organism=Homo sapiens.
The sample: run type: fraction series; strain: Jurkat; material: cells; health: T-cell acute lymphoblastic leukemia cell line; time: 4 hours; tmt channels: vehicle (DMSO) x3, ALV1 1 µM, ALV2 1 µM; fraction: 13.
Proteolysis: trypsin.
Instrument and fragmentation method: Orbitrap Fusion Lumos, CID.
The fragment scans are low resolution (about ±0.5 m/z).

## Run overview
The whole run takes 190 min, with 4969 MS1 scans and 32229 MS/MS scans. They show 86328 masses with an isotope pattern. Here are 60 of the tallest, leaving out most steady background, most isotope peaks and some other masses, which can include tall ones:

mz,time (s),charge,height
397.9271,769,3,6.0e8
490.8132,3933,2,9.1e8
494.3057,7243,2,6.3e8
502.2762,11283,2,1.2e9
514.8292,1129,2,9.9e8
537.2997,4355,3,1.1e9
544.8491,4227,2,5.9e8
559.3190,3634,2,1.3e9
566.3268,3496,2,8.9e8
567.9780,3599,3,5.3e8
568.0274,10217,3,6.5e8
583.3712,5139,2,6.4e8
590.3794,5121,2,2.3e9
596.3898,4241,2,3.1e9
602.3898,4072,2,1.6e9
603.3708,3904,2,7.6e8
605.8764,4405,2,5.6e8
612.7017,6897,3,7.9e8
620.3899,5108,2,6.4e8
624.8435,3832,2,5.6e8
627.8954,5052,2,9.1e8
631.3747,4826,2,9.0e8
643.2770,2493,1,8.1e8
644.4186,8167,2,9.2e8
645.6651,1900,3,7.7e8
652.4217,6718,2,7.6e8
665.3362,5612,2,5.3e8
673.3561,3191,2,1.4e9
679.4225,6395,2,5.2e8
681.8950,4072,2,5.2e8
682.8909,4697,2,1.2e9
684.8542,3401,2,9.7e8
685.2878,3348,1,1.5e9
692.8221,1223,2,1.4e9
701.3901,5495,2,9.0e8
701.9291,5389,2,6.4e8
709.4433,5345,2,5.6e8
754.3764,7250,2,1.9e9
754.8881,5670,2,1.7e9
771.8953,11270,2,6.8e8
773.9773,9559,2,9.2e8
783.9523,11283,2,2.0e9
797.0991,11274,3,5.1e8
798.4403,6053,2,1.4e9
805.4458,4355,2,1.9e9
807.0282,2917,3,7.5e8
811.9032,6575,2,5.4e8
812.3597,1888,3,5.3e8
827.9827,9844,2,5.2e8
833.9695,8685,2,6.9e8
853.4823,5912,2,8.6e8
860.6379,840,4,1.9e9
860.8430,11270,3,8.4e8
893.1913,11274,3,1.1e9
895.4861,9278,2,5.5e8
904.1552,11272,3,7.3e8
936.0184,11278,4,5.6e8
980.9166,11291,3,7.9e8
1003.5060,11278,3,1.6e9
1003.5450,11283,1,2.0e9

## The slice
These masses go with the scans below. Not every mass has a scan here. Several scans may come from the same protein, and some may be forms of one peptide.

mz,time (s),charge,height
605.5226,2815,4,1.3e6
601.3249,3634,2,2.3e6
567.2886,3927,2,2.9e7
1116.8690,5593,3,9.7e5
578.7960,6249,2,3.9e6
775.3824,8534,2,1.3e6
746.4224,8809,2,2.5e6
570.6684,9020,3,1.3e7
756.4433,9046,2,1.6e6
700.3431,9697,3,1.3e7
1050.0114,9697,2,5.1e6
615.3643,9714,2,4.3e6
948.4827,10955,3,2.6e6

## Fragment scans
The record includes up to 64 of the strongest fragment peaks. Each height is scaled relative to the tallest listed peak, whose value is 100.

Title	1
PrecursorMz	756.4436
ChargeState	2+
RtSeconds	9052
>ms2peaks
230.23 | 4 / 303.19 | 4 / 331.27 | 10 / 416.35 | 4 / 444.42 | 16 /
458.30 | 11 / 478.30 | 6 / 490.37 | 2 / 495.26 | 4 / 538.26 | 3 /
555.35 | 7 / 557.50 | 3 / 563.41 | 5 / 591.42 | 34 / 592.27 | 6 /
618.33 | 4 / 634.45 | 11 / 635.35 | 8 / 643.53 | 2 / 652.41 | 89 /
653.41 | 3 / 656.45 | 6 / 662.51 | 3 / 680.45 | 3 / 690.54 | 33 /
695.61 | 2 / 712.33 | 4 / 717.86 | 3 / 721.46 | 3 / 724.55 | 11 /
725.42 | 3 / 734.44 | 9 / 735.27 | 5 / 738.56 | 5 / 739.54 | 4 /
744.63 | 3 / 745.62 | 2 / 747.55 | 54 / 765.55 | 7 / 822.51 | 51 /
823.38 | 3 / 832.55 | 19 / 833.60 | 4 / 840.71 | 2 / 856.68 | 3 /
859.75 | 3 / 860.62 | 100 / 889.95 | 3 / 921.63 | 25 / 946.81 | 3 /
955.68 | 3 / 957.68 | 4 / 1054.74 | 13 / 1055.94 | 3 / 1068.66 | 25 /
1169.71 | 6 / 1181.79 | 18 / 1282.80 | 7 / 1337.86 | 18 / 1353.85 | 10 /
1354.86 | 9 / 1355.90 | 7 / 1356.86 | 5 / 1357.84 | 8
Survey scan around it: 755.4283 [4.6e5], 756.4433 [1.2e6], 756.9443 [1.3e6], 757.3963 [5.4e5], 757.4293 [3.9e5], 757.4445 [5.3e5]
Labelled peaks: 458.30 y(4), 555.35 y(5), 652.41 y(6), 765.55 y(7), 822.51 y(8), 921.63 y(9), 1068.66 y(10), 1181.79 y(11), 331.27 b(1), 444.42 b(2), 591.42 b(3), 690.54 b(4), 860.62 b(6), 957.68 b(7), 1054.74 b(8), 1337.86 b(11), 538.26 y(5)-NH3, 634.45 y(6)-H2O, 416.35 a(2), 563.41 a(3), 662.51 a(4), 832.55 a(6), 592.27 b(3) iso1, 653.41 y(6) iso1, 823.38 y(8) iso1
Proposed sequence: [TMT6plex]-TLFVGLPPPADR 99%
Protein: Nuclear valosin-containing protein-like (NVL, O15381)

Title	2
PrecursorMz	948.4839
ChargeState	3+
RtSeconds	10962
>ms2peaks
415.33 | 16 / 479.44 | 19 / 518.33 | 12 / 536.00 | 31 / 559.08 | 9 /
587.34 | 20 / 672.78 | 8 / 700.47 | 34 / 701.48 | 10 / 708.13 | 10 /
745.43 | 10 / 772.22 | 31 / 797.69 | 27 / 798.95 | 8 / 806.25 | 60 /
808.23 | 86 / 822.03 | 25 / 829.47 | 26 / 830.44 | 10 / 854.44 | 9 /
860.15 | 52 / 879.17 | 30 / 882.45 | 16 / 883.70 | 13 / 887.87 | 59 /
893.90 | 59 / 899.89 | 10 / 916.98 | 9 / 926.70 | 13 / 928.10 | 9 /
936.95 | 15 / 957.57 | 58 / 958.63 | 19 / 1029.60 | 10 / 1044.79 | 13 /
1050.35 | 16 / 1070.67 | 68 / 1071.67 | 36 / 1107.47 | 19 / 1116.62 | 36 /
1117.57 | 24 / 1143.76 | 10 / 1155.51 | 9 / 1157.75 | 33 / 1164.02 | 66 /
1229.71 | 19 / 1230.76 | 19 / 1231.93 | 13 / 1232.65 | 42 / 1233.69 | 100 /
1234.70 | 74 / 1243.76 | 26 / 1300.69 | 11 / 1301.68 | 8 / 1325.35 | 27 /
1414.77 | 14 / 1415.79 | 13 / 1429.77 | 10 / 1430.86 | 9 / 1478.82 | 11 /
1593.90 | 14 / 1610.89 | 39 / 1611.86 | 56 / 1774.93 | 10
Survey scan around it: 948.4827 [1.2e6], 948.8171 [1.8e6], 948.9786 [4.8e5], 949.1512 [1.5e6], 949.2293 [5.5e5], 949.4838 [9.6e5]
Labelled peaks: 518.33 y(4), 745.43 y(6), 882.45 y(7), 1029.60 y(8), 1116.62 y(9), 559.08 y(9)(2+), 1229.71 y(10), 1300.69 y(11), 1414.77 y(12), 708.13 y(12)(2+), 1610.89 y(14), 806.25 y(14)(2+), 887.87 y(15)(2+), 672.78 y(17)(3+), 587.34 b(3), 700.47 b(4), 829.47 b(5), 415.33 b(5)(2+), 957.57 b(6), 479.44 b(6)(2+), 1070.67 b(7), 536.00 b(7)(2+), 1233.69 b(8), 1429.77 b(10), 772.22 b(11)(2+), 808.23 b(12)(2+), 1050.35 b(16)(2+), 1107.47 b(17)(2+), 1164.02 b(18)(2+), 822.03 b(19)(3+), 860.15 b(20)(3+), 893.90 b(21)(3+), 1593.90 y(14)-NH3, 798.95 b(12)-H2O(2+), 701.48 b(4) iso1, 830.44 b(5) iso1, 958.63 b(6) iso1, 1071.67 b(7) iso1, 1117.57 y(9) iso1, 1234.70 b(8) iso1, 1301.68 y(11) iso1, 1415.79 y(12) iso1, 1430.86 b(10) iso1
Proposed sequence: [TMT6plex]-ENNIEQIYPVNAISFHNIHNTF 99%
Protein: Mitotic checkpoint protein BUB3 (BUB3, O43684)

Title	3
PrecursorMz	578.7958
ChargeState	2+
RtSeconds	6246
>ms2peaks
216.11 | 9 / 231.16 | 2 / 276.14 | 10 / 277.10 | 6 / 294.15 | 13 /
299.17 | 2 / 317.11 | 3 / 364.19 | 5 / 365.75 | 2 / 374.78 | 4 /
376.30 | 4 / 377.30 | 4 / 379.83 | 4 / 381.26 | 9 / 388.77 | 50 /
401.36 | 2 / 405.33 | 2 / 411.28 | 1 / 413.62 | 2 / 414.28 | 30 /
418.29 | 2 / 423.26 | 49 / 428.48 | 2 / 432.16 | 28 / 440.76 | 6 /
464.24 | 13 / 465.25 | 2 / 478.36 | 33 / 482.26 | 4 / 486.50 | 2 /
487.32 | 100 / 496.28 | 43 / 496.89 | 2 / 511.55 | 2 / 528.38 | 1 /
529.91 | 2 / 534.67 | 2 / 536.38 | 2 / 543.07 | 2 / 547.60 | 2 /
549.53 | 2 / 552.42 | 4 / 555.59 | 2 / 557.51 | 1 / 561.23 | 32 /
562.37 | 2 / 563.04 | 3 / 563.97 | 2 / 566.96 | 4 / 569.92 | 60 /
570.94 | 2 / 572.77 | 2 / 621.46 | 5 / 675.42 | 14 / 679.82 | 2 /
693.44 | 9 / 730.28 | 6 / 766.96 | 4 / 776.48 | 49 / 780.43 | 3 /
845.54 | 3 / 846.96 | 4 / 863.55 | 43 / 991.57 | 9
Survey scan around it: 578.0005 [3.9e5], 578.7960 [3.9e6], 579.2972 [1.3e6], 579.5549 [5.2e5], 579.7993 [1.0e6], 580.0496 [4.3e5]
Labelled peaks: 294.15 y(2), 381.26 y(3), 482.26 y(4), 693.44 y(6), 780.43 y(7), 377.30 b(1), 561.23 b(3), 675.42 b(4), 776.48 b(5), 863.55 b(6), 991.57 b(7), 276.14 y(2)-H2O, 364.19 y(3)-NH3, 845.54 b(6)-H2O, 464.24 b(2) or y(4)-H2O, 569.92 p-H2O(2+), 562.37 b(3) iso1
Proposed sequence: [TMT6plex]-FSPNTSQF 99%
Protein: Mitotic checkpoint protein BUB3 (BUB3, O43684)

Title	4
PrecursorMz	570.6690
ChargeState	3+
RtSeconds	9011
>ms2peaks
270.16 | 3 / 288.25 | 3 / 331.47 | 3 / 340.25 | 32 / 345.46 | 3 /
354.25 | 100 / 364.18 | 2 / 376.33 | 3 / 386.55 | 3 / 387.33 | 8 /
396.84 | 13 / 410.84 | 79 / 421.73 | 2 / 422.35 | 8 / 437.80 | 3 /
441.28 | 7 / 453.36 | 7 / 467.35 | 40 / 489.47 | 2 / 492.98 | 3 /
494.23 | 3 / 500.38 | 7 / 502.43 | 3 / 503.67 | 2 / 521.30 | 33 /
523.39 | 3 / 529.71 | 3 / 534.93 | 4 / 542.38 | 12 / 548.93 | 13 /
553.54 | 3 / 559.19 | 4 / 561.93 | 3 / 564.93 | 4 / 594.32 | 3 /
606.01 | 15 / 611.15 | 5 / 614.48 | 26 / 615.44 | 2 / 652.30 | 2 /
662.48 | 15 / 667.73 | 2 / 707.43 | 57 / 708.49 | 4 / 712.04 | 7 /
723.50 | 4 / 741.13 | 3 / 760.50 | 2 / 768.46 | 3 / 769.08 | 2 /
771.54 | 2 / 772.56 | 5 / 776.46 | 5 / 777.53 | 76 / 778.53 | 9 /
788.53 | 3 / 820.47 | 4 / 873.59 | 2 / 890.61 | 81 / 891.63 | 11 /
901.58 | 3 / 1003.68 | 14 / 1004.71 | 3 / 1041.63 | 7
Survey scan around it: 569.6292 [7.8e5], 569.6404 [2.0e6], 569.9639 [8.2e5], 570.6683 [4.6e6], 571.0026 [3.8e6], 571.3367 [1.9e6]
Labelled peaks: 288.25 y(2), 387.33 y(3), 500.38 y(4), 614.48 y(5), 777.53 y(6), 890.61 y(7), 1003.68 y(8), 502.43 y(8)(2+), 441.28 b(2), 707.43 b(4), 354.25 b(4)(2+), 820.47 b(5), 410.84 b(5)(2+), 467.35 b(6)(2+), 548.93 b(7)(2+), 606.01 b(8)(2+), 662.48 b(9)(2+), 712.04 b(10)(2+), 768.46 b(11)(2+), 873.59 y(7)-NH3, 542.38 a(3), 615.44 y(5) iso1, 708.49 b(4) iso1, 778.53 y(6) iso1, 891.63 y(7) iso1, 1004.71 y(8) iso1
Proposed sequence: [TMT6plex]-PNEHILYNLVLR 99%
Protein: FHF complex subunit HOOK interacting protein 2A (FHIP2A, Q5W0V3)

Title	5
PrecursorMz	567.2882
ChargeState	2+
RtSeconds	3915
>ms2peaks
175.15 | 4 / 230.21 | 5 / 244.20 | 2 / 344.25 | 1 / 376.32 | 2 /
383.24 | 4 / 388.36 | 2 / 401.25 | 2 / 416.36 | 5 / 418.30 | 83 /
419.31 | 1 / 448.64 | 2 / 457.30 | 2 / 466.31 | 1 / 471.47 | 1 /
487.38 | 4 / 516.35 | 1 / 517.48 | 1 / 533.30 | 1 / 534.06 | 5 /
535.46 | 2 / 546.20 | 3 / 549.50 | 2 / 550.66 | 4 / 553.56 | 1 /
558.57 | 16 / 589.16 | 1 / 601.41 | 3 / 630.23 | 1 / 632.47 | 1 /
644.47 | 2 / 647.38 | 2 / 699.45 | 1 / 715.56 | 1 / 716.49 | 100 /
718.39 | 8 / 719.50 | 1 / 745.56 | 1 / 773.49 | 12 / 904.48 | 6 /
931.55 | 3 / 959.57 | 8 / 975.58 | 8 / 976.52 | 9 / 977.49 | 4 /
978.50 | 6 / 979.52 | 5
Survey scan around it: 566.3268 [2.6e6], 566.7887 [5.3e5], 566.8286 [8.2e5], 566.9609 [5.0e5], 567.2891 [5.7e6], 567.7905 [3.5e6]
Labelled peaks: 175.15 y(1), 418.30 y(3), 718.39 y(6), 416.36 b(1), 487.38 b(2), 601.41 b(3), 716.49 b(4), 773.49 b(5), 959.57 b(6), 931.55 a(6), 558.57 p-H2O(2+), 419.31 y(3) iso1, 719.50 y(6) iso1
Proposed sequence: [TMT6plex]-WANDGWR 99%
Protein: Protein SCAF11 (SCAF11, Q99590)

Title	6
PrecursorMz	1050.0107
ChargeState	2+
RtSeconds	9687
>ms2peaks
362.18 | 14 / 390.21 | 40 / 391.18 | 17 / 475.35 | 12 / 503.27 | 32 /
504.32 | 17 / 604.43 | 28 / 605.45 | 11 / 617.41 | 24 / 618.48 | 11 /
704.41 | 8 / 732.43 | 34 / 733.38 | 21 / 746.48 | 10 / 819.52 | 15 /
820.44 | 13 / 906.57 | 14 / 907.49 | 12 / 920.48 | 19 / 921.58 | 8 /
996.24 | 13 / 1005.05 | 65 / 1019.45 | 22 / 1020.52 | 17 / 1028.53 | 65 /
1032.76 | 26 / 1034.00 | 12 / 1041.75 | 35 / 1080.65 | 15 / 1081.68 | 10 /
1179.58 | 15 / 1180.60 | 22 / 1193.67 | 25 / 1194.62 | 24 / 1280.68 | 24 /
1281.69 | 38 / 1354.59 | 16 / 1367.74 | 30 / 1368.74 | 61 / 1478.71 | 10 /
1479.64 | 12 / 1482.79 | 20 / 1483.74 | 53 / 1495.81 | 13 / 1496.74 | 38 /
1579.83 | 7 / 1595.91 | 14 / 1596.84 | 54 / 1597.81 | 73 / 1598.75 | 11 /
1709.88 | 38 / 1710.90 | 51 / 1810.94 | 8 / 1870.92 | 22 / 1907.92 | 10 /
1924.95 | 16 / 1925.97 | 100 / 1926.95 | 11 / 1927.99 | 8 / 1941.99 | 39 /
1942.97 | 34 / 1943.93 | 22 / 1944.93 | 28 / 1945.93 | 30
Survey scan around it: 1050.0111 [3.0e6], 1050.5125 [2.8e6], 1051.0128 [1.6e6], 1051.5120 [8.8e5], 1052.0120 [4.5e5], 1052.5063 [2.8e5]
Labelled peaks: 504.32 y(4), 617.41 y(5), 746.48 y(6), 906.57 y(7), 1019.45 y(8), 1179.58 y(9), 1280.68 y(10), 1367.74 y(11), 1495.81 y(12), 1596.84 y(13), 1709.88 y(14), 390.21 b(1), 503.27 b(2), 604.43 b(3), 732.43 b(4), 819.52 b(5), 920.48 b(6), 1080.65 b(7), 1193.67 b(8), 1482.79 b(10), 1595.91 b(11), 1924.95 b(14), 1478.71 y(12)-NH3, 1579.83 y(13)-NH3, 1907.92 b(14)-NH3, 362.18 a(1), 475.35 a(2), 704.41 a(4), 605.45 b(3) iso1, 618.48 y(5) iso1, 733.38 b(4) iso1, 921.58 b(6) iso1, 1020.52 y(8) iso1, 1081.68 b(7) iso1
Proposed sequence: [TMT6plex]-C[Carbamidomethyl]LTQSTC[Carbamidomethyl]LC[Carbamidomethyl]ELLTDR 99%
Protein: FHF complex subunit HOOK interacting protein 2A (FHIP2A, Q5W0V3)

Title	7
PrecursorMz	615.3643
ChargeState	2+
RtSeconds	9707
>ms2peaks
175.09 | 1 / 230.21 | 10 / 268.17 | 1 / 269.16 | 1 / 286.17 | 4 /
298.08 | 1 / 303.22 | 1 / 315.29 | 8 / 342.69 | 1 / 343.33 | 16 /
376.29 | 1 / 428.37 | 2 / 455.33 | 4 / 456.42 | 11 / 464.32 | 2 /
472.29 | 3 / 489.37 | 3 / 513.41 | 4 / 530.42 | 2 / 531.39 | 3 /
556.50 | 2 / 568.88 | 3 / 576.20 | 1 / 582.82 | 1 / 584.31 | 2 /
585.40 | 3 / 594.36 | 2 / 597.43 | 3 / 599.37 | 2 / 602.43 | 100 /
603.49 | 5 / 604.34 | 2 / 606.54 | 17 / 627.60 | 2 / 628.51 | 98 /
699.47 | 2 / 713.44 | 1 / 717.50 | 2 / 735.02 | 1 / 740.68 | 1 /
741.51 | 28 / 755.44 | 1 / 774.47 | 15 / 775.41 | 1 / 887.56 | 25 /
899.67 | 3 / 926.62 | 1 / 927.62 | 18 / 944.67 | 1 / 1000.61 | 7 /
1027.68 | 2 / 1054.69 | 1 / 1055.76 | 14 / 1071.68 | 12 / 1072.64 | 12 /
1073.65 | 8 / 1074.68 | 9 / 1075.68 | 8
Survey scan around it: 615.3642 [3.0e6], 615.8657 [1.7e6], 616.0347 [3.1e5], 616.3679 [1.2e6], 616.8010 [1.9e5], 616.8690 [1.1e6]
Labelled peaks: 303.22 y(2), 489.37 y(3), 602.43 y(4), 774.47 y(6), 887.56 y(7), 343.33 b(1), 456.42 b(2), 513.41 b(3), 628.51 b(4), 741.51 b(5), 927.62 b(6), 1055.76 b(7), 286.17 y(2)-NH3, 472.29 y(3)-NH3, 585.40 y(4)-NH3, 315.29 a(1), 428.37 a(2), 899.67 a(6), 606.54 p-H2O(2+), 603.49 y(4) iso1, 775.41 y(6) iso1
Proposed sequence: [TMT6plex]-LLGDLWQR 99%
Protein: Activating signal cointegrator 1 complex subunit 2 (ASCC2, Q9H1I8)

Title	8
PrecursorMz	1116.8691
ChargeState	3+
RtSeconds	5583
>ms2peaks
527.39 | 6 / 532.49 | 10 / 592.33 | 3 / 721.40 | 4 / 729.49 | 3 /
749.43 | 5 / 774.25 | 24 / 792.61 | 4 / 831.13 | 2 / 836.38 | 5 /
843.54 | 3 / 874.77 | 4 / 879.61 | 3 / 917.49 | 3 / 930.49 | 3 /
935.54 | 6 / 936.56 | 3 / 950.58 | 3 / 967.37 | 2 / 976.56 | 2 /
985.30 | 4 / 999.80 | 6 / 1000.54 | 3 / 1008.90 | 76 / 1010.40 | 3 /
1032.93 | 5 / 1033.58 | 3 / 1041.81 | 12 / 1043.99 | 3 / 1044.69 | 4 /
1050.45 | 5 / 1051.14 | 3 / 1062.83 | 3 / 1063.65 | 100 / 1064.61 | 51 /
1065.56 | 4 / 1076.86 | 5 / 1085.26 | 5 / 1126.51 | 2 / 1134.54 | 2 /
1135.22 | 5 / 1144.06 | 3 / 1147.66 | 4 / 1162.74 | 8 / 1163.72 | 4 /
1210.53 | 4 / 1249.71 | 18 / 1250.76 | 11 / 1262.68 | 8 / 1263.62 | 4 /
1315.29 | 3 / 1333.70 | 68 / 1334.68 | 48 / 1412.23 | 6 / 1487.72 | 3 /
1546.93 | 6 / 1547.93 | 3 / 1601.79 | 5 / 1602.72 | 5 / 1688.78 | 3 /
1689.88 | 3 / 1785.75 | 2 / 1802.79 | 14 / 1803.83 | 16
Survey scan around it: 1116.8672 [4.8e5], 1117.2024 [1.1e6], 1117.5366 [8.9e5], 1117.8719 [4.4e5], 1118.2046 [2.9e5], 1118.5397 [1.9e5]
Labelled peaks: 721.40 y(4), 879.61 y(6), 1063.65 y(8), 532.49 y(8)(2+), 1162.74 y(9), 1249.71 y(10), 1546.93 y(13), 774.25 y(13)(2+), 831.13 y(14)(2+), 874.77 y(15)(2+), 1008.90 y(18)(2+), 527.39 b(3), 729.49 b(5), 843.54 b(6), 930.49 b(7), 1147.66 b(9), 1262.68 b(10), 1333.70 b(11), 1487.72 b(13), 1601.79 b(14), 1688.78 b(15), 1802.79 b(16), 950.58 b(17)(2+), 1041.81 b(19)-H2O(2+), 1064.61 y(8) iso1, 1163.72 y(9) iso1, 1250.76 y(10) iso1, 1263.62 b(10) iso1, 1334.68 b(11) iso1, 1547.93 y(13) iso1, 1602.72 b(14) iso1, 1689.88 b(15) iso1, 1803.83 b(16) iso1
Proposed sequence: [TMT6plex]-SPISDNSGC[Carbamidomethyl]DAPGNSNPSLSVPSSAESEK[TMT6plex] 99%
Protein: Protein SCAF11 (SCAF11, Q99590)

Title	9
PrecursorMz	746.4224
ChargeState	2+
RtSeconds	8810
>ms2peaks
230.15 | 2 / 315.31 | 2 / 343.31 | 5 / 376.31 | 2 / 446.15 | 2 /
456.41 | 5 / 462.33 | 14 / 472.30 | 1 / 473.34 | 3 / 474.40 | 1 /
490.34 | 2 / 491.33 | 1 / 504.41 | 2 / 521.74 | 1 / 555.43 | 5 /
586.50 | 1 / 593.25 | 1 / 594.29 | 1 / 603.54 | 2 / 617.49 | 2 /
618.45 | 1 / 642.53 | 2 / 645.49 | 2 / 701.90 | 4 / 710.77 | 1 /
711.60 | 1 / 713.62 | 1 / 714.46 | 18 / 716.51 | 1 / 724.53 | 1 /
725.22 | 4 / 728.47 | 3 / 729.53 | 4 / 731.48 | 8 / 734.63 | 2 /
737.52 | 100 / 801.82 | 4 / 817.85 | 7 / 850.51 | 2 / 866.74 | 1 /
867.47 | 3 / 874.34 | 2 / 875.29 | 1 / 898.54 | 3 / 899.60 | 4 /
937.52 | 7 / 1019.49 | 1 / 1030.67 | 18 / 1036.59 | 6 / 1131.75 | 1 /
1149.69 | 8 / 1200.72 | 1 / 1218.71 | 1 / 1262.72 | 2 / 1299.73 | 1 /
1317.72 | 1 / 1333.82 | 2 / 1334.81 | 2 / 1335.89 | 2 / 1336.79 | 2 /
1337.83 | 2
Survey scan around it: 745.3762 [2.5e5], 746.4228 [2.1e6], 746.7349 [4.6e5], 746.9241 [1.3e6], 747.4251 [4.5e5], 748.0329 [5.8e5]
Labelled peaks: 462.33 y(4), 937.52 y(8), 1036.59 y(9), 1149.69 y(10), 456.41 b(2), 555.43 b(3), 729.53 b(5), 1030.67 b(7), 1218.71 b(9), 898.54 b(6)-NH3, 737.52 p-H2O(2+)
Proposed sequence: [TMT6plex]-LLVSSWDTSVR 99%
Protein: Mitotic checkpoint protein BUB3 (BUB3, O43684)

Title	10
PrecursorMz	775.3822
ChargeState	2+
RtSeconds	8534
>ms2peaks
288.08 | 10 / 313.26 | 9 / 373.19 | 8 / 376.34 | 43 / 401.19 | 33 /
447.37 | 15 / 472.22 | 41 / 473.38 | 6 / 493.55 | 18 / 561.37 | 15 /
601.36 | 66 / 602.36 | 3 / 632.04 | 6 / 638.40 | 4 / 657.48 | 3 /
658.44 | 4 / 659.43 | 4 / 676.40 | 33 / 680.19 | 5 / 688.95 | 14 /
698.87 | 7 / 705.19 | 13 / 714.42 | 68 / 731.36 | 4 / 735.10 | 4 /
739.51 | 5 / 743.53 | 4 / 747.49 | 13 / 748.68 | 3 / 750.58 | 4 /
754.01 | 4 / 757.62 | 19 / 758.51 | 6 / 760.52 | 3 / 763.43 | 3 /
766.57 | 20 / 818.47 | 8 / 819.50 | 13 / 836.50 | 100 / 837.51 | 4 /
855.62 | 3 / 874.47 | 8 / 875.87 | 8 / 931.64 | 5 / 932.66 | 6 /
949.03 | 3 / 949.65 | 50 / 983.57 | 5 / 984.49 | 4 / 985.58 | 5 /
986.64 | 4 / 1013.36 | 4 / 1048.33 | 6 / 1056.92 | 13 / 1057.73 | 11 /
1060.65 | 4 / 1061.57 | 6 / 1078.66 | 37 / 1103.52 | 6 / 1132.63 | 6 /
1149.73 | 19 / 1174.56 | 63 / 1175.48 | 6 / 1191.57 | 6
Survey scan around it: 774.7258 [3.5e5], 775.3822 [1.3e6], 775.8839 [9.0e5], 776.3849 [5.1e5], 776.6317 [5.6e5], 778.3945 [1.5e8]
Labelled peaks: 376.34 y(1), 447.37 y(2), 561.37 y(3), 676.40 y(4), 836.50 y(5), 949.65 y(6), 1078.66 y(7), 1149.73 y(8), 632.04 y(9)(2+), 688.95 y(10)(2+), 288.08 b(2), 401.19 b(3), 472.22 b(4), 601.36 b(5), 714.42 b(6), 874.47 b(7), 1103.52 b(9), 1174.56 b(10), 658.44 y(4)-H2O, 659.43 y(4)-NH3, 818.47 y(5)-H2O, 819.50 y(5)-NH3, 931.64 y(6)-H2O, 1060.65 y(7)-H2O, 1061.57 y(7)-NH3, 1132.63 y(8)-NH3, 373.19 a(3), 766.57 p-H2O(2+), 473.38 b(4) iso1, 602.36 b(5) iso1, 837.51 y(5) iso1, 1175.48 b(10) iso1
Proposed sequence: [Acetyl]-MNLAEIC[Carbamidomethyl]DNAK[TMT6plex] 99%
Protein: Katanin p60 ATPase-containing subunit A-like 1 (KATNAL1, Q9BW62)

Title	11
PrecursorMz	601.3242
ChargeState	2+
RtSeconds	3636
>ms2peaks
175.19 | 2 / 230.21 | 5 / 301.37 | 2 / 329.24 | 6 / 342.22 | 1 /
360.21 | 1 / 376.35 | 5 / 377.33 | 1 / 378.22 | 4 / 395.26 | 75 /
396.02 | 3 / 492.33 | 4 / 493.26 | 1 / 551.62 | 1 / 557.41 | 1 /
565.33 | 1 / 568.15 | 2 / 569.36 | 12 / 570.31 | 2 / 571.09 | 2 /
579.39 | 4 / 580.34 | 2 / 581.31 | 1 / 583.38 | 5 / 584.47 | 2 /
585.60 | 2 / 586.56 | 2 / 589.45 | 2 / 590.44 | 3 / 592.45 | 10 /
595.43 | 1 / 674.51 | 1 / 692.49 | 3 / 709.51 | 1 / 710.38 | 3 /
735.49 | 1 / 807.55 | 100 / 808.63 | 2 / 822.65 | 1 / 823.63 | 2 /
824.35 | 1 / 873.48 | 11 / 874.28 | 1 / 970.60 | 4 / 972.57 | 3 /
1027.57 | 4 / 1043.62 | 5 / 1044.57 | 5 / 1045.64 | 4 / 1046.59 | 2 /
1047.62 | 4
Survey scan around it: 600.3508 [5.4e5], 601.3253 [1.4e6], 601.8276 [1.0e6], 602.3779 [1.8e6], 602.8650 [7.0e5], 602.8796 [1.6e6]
Labelled peaks: 175.19 y(1), 395.26 y(3), 710.38 y(6), 873.48 y(7), 329.24 b(1), 579.39 b(3), 692.49 b(4), 807.55 b(5), 970.60 b(6), 1027.57 b(7), 378.22 y(3)-NH3, 674.51 b(4)-H2O, 301.37 a(1), 592.45 p-H2O(2+), 808.63 b(5) iso1
Proposed sequence: [TMT6plex]-VYSIDYGR 99%
Protein: Nuclear valosin-containing protein-like (NVL, O15381)

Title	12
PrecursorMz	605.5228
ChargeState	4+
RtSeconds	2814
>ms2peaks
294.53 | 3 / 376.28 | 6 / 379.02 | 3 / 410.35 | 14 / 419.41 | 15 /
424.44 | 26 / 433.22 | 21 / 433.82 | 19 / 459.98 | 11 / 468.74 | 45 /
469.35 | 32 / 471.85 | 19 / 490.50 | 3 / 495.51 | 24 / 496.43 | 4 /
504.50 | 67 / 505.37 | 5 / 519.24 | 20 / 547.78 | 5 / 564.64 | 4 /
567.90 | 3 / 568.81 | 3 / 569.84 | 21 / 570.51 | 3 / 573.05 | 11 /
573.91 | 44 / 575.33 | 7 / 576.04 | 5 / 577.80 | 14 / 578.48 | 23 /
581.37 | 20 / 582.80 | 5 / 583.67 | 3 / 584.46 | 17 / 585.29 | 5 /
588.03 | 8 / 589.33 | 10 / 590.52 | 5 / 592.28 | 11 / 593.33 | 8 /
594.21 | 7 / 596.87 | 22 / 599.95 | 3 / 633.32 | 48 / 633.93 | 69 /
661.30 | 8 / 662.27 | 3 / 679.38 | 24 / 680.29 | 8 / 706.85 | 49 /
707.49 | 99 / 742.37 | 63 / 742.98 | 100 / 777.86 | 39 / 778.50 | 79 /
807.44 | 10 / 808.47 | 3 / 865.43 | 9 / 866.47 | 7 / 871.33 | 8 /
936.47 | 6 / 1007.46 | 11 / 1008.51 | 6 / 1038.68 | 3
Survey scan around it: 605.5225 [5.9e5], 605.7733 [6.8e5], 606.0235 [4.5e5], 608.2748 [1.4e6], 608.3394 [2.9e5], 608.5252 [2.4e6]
Labelled peaks: 419.41 y(7)(2+), 633.32 y(11)(2+), 706.85 y(12)(2+), 471.85 y(12)(3+), 742.37 y(13)(2+), 495.51 y(13)(3+), 777.86 y(14)(2+), 592.28 b(3), 679.38 b(4), 865.43 b(5), 936.47 b(6), 1007.46 b(7), 661.30 b(4)-H2O, 519.24 y(4)-NH3 or y(14)(3+), 662.27 b(4)-H2O iso1, 680.29 b(4) iso1, 1008.51 b(7) iso1
Proposed sequence: [TMT6plex]-DSC[Carbamidomethyl]SWAAFGDQQATESHHR 90%
Protein: Aftiphilin (AFTPH, Q6ULP2)

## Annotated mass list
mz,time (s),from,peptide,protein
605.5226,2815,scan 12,[TMT6plex]-DSC[Carbamidomethyl]SWAAFGDQQATESHHR,AFTPH
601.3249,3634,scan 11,[TMT6plex]-VYSIDYGR,NVL
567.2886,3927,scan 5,[TMT6plex]-WANDGWR,SCAF11
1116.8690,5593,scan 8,[TMT6plex]-SPISDNSGC[Carbamidomethyl]DAPGNSNPSLSVPSSAESEK[TMT6plex],SCAF11
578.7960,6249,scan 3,[TMT6plex]-FSPNTSQF,BUB3
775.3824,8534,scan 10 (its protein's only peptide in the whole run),[Acetyl]-MNLAEIC[Carbamidomethyl]DNAK[TMT6plex],KATNAL1 (rests on one peptide)
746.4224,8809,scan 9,[TMT6plex]-LLVSSWDTSVR,BUB3
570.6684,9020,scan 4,[TMT6plex]-PNEHILYNLVLR,FHIP2A
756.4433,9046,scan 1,[TMT6plex]-TLFVGLPPPADR,NVL
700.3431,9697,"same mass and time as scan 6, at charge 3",[TMT6plex]-C[Carbamidomethyl]LTQSTC[Carbamidomethyl]LC[Carbamidomethyl]ELLTDR,FHIP2A
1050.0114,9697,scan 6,[TMT6plex]-C[Carbamidomethyl]LTQSTC[Carbamidomethyl]LC[Carbamidomethyl]ELLTDR,FHIP2A
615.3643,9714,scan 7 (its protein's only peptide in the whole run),[TMT6plex]-LLGDLWQR,ASCC2 (rests on one peptide)
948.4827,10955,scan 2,[TMT6plex]-ENNIEQIYPVNAISFHNIHNTF,BUB3

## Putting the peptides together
- Scans 1 and 11: 2 peptides of Nuclear valosin-containing protein-like (NVL, O15381). These scans cover residues 42-49 and 743-754 of its 856 residues.
- Scans 2, 3 and 9: 3 peptides of Mitotic checkpoint protein BUB3 (BUB3, O43684). These scans cover residues 22-40 and 228-249 of its 328 residues.
- Scans 4 and 6: 2 peptides of FHF complex subunit HOOK interacting protein 2A (FHIP2A, Q5W0V3). These scans cover residues 298-312 and 482-493 of its 765 residues.
- Scans 5 and 8: 2 peptides of Protein SCAF11 (SCAF11, Q99590). These scans cover residues 338-366 and 970-976 of its 1463 residues.